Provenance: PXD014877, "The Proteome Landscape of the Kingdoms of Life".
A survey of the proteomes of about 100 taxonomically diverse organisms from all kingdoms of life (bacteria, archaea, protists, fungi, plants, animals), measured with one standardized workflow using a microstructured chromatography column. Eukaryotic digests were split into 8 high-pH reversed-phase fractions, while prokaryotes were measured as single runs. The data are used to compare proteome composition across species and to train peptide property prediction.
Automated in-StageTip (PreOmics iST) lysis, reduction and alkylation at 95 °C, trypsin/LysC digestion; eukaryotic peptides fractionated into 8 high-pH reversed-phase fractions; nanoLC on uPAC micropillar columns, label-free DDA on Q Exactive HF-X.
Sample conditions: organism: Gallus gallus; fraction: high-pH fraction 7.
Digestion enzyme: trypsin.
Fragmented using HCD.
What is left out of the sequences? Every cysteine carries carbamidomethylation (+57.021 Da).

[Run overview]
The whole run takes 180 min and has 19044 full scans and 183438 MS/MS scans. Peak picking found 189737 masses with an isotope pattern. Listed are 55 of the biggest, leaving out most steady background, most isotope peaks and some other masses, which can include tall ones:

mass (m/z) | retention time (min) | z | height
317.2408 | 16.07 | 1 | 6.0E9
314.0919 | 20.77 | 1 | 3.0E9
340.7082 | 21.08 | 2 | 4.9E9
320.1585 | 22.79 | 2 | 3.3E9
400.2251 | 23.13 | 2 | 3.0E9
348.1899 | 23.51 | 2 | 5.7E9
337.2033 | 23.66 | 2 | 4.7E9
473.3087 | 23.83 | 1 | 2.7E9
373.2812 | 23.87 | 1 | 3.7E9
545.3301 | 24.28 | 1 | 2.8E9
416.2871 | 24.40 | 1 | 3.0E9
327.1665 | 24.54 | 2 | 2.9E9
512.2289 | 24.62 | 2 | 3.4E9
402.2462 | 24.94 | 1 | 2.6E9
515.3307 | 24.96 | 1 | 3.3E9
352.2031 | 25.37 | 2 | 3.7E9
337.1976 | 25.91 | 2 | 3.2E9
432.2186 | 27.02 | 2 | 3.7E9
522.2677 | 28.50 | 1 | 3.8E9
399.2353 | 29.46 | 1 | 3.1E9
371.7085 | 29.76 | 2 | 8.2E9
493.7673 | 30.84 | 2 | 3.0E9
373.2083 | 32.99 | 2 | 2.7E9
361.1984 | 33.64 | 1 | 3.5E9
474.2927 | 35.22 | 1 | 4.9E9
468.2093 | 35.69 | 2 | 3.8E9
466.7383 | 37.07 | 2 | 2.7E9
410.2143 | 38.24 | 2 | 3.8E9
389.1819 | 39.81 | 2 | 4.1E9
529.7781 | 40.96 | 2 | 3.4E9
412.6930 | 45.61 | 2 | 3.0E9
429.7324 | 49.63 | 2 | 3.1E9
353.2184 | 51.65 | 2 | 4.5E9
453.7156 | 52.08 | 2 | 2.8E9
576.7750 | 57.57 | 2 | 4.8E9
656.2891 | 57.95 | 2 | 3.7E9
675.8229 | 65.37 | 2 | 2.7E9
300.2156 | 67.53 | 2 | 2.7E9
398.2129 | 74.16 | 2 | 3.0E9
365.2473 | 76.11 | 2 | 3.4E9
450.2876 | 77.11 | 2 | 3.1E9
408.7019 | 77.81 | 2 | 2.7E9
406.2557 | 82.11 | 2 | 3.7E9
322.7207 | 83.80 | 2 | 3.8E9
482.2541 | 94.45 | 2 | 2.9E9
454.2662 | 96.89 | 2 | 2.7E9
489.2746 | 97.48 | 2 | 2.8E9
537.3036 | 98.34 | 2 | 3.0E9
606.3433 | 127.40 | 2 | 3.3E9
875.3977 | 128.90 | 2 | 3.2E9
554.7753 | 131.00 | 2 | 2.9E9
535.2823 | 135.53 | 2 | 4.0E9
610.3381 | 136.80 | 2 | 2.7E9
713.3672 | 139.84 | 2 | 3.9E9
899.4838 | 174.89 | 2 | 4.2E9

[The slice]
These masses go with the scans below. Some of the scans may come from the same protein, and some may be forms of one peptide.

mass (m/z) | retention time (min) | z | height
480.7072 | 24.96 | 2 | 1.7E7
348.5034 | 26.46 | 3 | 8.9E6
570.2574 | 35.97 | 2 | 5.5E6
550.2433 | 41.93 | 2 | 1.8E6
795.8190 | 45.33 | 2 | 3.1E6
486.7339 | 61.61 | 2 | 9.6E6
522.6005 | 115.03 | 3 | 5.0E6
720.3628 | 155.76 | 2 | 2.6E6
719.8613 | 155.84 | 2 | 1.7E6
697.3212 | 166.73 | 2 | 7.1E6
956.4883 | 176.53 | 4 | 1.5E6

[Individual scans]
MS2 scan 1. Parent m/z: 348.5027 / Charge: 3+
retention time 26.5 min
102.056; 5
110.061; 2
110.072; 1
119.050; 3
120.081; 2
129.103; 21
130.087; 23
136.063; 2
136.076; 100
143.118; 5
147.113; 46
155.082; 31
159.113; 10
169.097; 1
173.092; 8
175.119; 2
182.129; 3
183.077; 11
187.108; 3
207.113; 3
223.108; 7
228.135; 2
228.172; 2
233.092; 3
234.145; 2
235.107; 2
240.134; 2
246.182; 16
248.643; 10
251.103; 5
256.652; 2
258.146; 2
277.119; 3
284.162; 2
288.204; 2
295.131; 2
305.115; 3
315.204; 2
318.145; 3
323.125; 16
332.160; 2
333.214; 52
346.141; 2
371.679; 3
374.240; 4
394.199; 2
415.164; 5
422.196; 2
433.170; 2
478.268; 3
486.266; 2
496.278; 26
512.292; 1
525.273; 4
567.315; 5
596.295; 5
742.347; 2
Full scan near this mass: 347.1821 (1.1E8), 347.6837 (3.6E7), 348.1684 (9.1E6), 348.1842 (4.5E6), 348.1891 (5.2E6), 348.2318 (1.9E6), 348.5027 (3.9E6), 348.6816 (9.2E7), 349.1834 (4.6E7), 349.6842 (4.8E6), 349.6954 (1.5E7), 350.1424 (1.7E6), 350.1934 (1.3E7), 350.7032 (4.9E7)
Sequences that fit:
  NSVDDSHLR isolated at M+1	35%
  something else	65%
Source protein: Putative ATP-dependent RNA helicase DHX57 (DHX57, A0A8V0Z1F9), if the peptide is right
Peak identities: 371.679 (y6^2), 256.652 (y4^2), 175.119 (y1), 288.204 (y2), 742.347 (y6), 512.292 (y4), 110.072 (imm. H)

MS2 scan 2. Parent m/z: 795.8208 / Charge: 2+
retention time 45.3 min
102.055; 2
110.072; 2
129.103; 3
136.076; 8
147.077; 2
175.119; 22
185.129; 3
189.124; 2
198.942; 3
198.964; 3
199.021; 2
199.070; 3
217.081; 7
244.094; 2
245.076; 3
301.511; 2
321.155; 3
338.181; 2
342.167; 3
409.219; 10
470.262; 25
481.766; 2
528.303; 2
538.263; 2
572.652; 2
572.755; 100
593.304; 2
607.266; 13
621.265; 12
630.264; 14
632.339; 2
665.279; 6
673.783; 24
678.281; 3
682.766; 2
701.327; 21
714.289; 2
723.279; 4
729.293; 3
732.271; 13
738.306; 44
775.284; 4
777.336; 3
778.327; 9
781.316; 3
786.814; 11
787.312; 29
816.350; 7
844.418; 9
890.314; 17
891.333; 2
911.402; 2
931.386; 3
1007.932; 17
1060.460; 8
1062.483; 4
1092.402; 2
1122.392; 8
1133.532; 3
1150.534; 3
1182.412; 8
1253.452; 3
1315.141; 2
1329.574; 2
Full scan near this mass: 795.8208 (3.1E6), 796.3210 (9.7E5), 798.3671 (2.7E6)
Sequences that fit:
  DESN(+0.98)GRDDYEAYR	99%
Source protein: Pre-mRNA-splicing factor CWC22 homolog (CWC22, Q5ZKA3)
Peak identities: 572.755 (y9^2), 738.306 (y12^2), 787.312 (p-NH3^2), 673.783 (y11^2), 175.119 (y1), 701.327 (y5), 890.314 (b8), 630.264 (y10^2), 621.265 (y10-H2O^2), 786.814 (p-H2O^2), 409.219 (y3), 136.076 (imm. Y), 1182.412 (b10), 217.081 (a2), 816.350 (y6), 665.279 (y11-NH3^2), 775.284 (b7), 729.293 (y12-H2O^2), 931.386 (y7), 1253.452 (b11), 321.155 (y2-NH3), 245.076 (b2), 338.181 (y2), 102.055 (imm. E), 538.263 (y4)

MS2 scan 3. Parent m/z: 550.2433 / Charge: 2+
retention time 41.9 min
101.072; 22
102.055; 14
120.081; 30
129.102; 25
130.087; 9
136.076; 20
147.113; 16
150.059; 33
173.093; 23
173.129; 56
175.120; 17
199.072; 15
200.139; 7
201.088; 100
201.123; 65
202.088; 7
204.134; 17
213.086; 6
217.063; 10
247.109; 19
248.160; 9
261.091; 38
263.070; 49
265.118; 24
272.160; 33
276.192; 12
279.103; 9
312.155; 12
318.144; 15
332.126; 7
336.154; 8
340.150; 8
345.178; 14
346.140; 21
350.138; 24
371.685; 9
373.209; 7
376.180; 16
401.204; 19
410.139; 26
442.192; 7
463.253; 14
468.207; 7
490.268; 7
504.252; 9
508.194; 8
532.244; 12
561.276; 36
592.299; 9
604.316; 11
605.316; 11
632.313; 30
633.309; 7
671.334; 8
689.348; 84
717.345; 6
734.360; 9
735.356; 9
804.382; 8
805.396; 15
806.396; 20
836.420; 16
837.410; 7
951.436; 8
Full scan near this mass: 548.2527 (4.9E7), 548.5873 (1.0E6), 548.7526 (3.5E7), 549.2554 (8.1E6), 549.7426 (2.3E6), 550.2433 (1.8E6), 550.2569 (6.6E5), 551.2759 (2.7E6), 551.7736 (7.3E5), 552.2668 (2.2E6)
Sequences that fit:
  M(+15.99)DFPESQTK isolated at M+1	99%
Source protein: Pre-mRNA-splicing factor CWC22 homolog (CWC22, Q5ZKA3)
Peak identities: 689.348 (y6), 263.070 (b2), 120.081 (imm. F), 410.139 (b3), 129.102 (y1-H2O), 101.072 (imm. Q), 346.140 (b3-CH4SO), 147.113 (y1), 836.420 (y7), 199.072 (b2-CH4SO), 345.178 (y6^2), 102.055 (imm. E), 463.253 (y4), 592.299 (y5), 130.087 (y1-NH3), 248.160 (y2), 671.334 (y6-H2O), 951.436 (y8), 442.192 (int(PESQ))

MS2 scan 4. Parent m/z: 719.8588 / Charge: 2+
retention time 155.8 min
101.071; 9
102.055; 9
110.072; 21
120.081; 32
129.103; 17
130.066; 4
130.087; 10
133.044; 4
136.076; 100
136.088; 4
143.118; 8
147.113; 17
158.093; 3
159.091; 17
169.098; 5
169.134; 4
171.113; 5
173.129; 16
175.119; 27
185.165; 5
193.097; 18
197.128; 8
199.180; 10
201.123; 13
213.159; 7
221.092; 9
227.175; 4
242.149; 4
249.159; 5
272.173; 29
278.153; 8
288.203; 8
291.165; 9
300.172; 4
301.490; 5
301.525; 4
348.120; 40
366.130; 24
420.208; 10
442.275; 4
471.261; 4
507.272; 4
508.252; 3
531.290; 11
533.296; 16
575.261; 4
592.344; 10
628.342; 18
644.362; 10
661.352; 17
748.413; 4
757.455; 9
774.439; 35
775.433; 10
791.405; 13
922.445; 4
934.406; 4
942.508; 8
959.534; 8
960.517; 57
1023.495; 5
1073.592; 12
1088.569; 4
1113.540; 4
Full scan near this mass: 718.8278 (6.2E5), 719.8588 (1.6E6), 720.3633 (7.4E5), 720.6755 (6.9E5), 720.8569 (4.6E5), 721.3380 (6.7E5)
Sequences that fit:
  DSYLWLQLEGSK	90%
Source protein: Scm like with four mbt domains 1 (SFMBT1, A0A8V1A799)
Peak identities: 136.076 (imm. Y), 960.517 (y8), 348.120 (b3-H2O), 774.439 (y7), 366.130 (b3), 661.352 (y6), 147.113 (y1), 159.091 (imm. W), 129.103 (y1-H2O), 533.296 (y5), 1073.592 (y9), 130.087 (y1-NH3), 420.208 (y4), 101.071 (imm. Q), 102.055 (imm. E), 291.165 (y3), 942.508 (y8-H2O), 300.172 (int(LW)), 242.149 (int(LQ))

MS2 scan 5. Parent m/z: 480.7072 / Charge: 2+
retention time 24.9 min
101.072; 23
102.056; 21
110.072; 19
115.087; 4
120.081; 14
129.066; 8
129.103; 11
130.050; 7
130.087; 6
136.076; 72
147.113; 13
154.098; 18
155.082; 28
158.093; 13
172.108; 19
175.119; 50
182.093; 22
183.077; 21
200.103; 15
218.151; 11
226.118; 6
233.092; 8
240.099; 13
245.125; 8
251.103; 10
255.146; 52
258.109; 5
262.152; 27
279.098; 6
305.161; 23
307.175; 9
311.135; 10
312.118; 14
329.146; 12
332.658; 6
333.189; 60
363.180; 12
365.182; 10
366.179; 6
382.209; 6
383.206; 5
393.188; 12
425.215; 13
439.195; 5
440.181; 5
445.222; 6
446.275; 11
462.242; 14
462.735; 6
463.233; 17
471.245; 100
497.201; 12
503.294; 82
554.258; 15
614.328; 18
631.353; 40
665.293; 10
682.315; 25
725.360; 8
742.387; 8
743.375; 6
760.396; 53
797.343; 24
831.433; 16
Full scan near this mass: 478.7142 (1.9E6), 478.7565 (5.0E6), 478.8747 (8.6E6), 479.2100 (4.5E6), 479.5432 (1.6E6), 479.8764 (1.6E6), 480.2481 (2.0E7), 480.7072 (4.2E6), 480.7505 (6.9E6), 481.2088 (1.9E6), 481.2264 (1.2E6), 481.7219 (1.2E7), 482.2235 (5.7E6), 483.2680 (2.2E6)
Sequences that fit:
  YDQEYSR	95%
Source protein: Pre-mRNA-splicing factor CWC22 homolog (CWC22, Q5ZKA3)
Peak identities: 136.076 (imm. Y), 175.119 (y1), 262.152 (y2), 682.315 (y5), 797.343 (y6), 101.072 (imm. Q), 102.056 (imm. E), 554.258 (y4), 158.093 (y1-NH3), 425.215 (y3), 251.103 (a2), 665.293 (y5-NH3), 245.125 (y2-NH3), 279.098 (b2), 332.658 (y5-H2O^2)

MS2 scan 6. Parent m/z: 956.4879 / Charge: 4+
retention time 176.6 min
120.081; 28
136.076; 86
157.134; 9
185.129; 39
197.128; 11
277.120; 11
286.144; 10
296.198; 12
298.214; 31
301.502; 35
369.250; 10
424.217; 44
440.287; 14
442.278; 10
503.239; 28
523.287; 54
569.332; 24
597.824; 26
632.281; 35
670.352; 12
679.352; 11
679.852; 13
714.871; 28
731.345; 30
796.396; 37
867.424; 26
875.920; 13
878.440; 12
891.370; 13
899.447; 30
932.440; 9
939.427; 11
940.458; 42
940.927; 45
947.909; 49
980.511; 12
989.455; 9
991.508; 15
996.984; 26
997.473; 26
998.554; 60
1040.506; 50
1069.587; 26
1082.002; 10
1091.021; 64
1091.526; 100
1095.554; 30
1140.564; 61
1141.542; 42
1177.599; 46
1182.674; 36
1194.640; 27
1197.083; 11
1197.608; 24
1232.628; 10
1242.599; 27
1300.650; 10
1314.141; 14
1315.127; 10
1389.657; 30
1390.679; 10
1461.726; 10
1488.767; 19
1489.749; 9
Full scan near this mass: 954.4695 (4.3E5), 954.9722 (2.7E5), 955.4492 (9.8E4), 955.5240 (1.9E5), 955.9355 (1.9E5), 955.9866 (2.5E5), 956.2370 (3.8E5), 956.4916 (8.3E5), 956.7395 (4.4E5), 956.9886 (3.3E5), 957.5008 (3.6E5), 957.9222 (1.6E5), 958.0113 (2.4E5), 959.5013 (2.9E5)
Sequences that fit:
  ALIAAESNEPVVYALVTSLEDESEIGELLENTHHK isolated at M+2	99%
Source protein: Putative ATP-dependent RNA helicase DHX57 (DHX57, A0A8V0Z1F9)
Peak identities: 1091.526 (y19^2 M+1), 136.076 (imm. Y), 1091.021 (y19^2), 1140.564 (y20^2), 1040.506 (y18^2), 1177.599 (y10), 185.129 (b2), 298.214 (b3), 899.447 (b9), 1095.554 (b11), 1194.640 (b12), 996.984 (y17^2), 569.332 (b6), 1488.767 (y13-H2O), 1314.141 (y23^2), 440.287 (b5), 875.920 (y15^2), 296.198 (int(PVV)), 878.440 (y7), 1197.083 (y21^2), 1232.628 (y22^2), 1082.002 (y19-H2O^2), 1461.726 (y26^2), 369.250 (b4), 1489.749 (y13-NH3), 157.134 (a2)

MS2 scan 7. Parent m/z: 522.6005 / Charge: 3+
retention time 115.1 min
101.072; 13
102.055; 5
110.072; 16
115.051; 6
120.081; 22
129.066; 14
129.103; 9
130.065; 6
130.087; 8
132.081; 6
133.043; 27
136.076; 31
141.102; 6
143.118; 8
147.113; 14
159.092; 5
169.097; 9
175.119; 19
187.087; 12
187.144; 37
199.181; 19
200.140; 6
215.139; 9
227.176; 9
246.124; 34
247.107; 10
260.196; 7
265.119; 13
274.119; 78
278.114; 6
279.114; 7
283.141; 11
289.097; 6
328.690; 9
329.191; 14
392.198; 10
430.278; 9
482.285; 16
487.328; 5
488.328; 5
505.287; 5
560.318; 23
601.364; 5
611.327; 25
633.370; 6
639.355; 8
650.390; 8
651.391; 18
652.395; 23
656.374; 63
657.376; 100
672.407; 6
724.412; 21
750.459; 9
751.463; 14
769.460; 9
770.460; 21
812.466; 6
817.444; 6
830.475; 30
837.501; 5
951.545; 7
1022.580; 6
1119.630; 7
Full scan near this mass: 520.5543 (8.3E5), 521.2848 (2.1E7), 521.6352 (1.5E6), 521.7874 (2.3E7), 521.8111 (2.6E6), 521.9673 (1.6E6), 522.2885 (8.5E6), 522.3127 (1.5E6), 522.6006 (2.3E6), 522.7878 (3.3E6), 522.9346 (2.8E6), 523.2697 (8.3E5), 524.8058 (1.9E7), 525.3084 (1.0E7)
Sequences that fit:
  GACSAPANLLEGLHR	99%
Source protein: Scm like with four mbt domains 1 (SFMBT1, A0A8V1A799)
Peak identities: 133.043 (imm. C(cam)), 611.327 (y5), 560.318 (y10^2), 724.412 (y6), 175.119 (y1), 110.072 (imm. H), 482.285 (y4), 129.066 (b2), 101.072 (a2), 639.355 (y12^2), 951.545 (y8), 1119.630 (y10), 289.097 (b3), 1022.580 (y9), 837.501 (y7), 102.055 (imm. E)

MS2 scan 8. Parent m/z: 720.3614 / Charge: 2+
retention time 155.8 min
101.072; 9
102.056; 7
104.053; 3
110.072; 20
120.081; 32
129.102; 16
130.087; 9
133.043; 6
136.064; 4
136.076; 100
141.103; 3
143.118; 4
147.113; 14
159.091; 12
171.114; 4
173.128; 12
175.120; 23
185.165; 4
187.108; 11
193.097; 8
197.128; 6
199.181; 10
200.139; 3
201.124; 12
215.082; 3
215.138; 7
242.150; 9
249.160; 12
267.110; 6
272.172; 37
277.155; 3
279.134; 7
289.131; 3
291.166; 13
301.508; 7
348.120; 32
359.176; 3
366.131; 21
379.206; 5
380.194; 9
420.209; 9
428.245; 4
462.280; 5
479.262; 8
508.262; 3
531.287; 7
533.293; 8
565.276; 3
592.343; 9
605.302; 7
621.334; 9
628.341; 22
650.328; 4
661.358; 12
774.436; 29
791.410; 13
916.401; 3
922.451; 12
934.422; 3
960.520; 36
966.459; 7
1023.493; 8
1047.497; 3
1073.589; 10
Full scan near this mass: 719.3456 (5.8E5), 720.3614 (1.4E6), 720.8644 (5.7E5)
Sequences that fit:
  DSYLWLQLEGSK isolated at M+1	90%
Source protein: Scm like with four mbt domains 1 (SFMBT1, A0A8V1A799)
Peak identities: 136.076 (imm. Y), 960.520 (y8), 348.120 (b3-H2O), 774.436 (y7), 366.131 (b3), 129.102 (y1-H2O), 147.113 (y1), 291.166 (y3), 159.091 (imm. W), 661.358 (y6), 249.160 (int(YL-CO)), 1073.589 (y9), 130.087 (y1-NH3), 420.209 (y4), 101.072 (imm. Q), 242.150 (int(LQ)), 533.293 (y5), 102.056 (imm. E), 379.206 (y7-NH3^2), 277.155 (int(YL))

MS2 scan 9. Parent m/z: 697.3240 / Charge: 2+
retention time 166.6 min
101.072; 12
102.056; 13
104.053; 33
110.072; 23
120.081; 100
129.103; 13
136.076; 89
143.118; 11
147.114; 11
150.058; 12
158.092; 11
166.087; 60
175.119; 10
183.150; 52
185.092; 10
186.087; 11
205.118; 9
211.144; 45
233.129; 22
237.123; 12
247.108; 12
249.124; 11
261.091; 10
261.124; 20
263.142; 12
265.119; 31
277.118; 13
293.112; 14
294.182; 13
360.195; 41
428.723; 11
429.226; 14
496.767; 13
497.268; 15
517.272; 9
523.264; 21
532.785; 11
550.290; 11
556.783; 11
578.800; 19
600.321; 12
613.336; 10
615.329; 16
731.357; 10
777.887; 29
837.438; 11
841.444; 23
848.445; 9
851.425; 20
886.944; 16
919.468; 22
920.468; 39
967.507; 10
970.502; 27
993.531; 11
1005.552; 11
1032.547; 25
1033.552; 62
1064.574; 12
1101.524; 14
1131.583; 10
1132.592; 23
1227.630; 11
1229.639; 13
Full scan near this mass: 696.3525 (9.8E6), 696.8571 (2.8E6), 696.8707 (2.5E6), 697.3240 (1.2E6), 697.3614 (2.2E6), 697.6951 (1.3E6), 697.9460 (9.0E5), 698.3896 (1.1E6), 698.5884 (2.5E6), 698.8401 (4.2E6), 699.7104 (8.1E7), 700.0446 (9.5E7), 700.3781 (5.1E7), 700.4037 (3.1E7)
Sequences that fit:
  EYMESFEAIFK	95%
Source protein: Pre-mRNA-splicing factor CWC22 homolog (CWC22, Q5ZKA3)
Peak identities: 120.081 (imm. F), 136.076 (imm. Y), 104.053 (imm. M), 265.119 (a2), 970.502 (y8), 841.444 (y7), 1101.524 (y9), 293.112 (b2), 294.182 (y2), 129.103 (y1-H2O), 102.056 (a1), 147.114 (y1)

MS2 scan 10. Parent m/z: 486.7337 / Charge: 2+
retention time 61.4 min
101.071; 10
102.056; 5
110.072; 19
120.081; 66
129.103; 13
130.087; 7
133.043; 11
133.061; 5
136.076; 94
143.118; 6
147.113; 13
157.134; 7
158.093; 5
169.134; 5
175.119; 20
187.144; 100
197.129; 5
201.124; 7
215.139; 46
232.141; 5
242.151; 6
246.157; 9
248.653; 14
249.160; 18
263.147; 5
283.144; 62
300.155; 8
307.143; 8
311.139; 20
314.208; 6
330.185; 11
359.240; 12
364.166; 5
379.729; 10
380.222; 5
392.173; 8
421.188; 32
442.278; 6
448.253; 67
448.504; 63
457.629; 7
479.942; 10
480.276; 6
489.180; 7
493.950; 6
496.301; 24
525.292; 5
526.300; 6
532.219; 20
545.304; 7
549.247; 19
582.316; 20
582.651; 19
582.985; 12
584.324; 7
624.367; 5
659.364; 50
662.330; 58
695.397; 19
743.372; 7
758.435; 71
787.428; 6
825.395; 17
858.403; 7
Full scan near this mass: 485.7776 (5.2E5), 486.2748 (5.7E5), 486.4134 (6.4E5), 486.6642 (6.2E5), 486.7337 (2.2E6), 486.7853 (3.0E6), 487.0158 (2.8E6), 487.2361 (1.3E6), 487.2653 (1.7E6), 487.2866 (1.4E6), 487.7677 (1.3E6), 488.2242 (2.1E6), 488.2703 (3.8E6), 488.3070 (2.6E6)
Sequences that fit:
  FYLQGGCK	99%
Source protein: Putative ATP-dependent RNA helicase DHX57 (DHX57, A0A8V0Z1F9)
Peak identities: 136.076 (imm. Y), 120.081 (imm. F), 283.144 (a2), 662.330 (y6), 421.188 (y4), 532.219 (y5-NH3), 311.139 (b2), 549.247 (y5), 825.395 (y7), 147.113 (y1), 129.103 (y1-H2O), 133.043 (imm. C(cam)), 101.071 (imm. Q), 307.143 (y2), 130.087 (y1-NH3), 364.166 (y3)

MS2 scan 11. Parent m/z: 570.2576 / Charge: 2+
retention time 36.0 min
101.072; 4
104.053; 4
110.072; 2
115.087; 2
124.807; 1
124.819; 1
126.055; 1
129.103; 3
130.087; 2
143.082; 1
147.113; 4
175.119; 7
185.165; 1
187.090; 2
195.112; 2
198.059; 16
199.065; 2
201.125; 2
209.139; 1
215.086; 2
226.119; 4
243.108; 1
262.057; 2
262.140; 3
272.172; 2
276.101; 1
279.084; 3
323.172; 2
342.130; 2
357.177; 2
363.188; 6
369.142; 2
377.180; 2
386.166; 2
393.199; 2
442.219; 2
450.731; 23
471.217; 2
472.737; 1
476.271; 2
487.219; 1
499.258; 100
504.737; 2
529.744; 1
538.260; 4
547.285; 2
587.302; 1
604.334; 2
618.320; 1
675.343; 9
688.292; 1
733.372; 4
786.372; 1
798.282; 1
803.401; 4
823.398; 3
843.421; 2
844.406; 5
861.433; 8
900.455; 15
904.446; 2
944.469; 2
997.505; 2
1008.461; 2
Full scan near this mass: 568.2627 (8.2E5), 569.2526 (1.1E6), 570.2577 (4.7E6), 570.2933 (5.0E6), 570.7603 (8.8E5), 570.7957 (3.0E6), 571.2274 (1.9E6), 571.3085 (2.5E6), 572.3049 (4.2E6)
Sequences that fit:
  MM(+15.99)QEQITDK	98%
Source protein: Pre-mRNA-splicing factor CWC22 homolog (CWC22, Q5ZKA3)
Peak identities: 861.433 (y7), 363.188 (y3), 844.406 (y7-NH3), 104.053 (imm. M), 147.113 (y1), 538.260 (p-CH4SO^2), 101.072 (imm. Q), 733.372 (y6), 279.084 (b2), 262.140 (y2), 129.103 (y1-H2O), 476.271 (y4), 215.086 (b2-CH4SO), 604.334 (y5), 130.087 (y1-NH3), 1008.461 (y8), 504.737 (y8^2), 944.469 (y8-CH4SO), 843.421 (y7-H2O), 472.737 (y8-CH4SO^2), 587.302 (y5-NH3)
Apparently also in the isolation window: AAPPQGAAVSDR (2+, m/z 570.29): 143.082 (b2), 175.119 (y1), 377.180 (y3), 547.285 (y5), 618.320 (y6), 675.343 (y7), 803.401 (y8), 900.455 (y9), 997.505 (y10)

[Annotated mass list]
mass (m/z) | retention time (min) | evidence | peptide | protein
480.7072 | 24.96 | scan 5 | YDQEYSR | CWC22
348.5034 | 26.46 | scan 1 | NSVDDSHLR isolated at M+1 (only a guess) | DHX57, if the peptide is right
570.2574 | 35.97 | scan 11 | MM(+15.99)QEQITDK | CWC22
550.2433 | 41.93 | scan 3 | M(+15.99)DFPESQTK isolated at M+1 | CWC22
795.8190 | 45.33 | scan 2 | DESN(+0.98)GRDDYEAYR | CWC22
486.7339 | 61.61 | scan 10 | FYLQGGCK | DHX57
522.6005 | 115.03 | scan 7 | GACSAPANLLEGLHR | SFMBT1
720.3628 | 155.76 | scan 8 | DSYLWLQLEGSK isolated at M+1 | SFMBT1
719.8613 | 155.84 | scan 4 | DSYLWLQLEGSK | SFMBT1
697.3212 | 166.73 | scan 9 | EYMESFEAIFK | CWC22
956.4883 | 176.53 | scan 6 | ALIAAESNEPVVYALVTSLEDESEIGELLENTHHK isolated at M+2 | DHX57

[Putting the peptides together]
- Scans 2, 3, 5, 9 and 11: 5 peptides of Pre-mRNA-splicing factor CWC22 homolog (CWC22, Q5ZKA3). These scans cover residues 53-59, 147-155, 482-490, 523-533 and 782-794 of its 926 residues.
- Scans 4, 7 and 8: 2 peptides of Scm like with four mbt domains 1 (SFMBT1, A0A8V1A799). These scans cover residues 140-154 and 412-423 of its 876 residues.
- Scans 6 and 10: 2 peptides of Putative ATP-dependent RNA helicase DHX57 (DHX57, A0A8V0Z1F9). These scans cover residues 302-309 and 391-425 of its 1375 residues. Scan 1 may belong here too.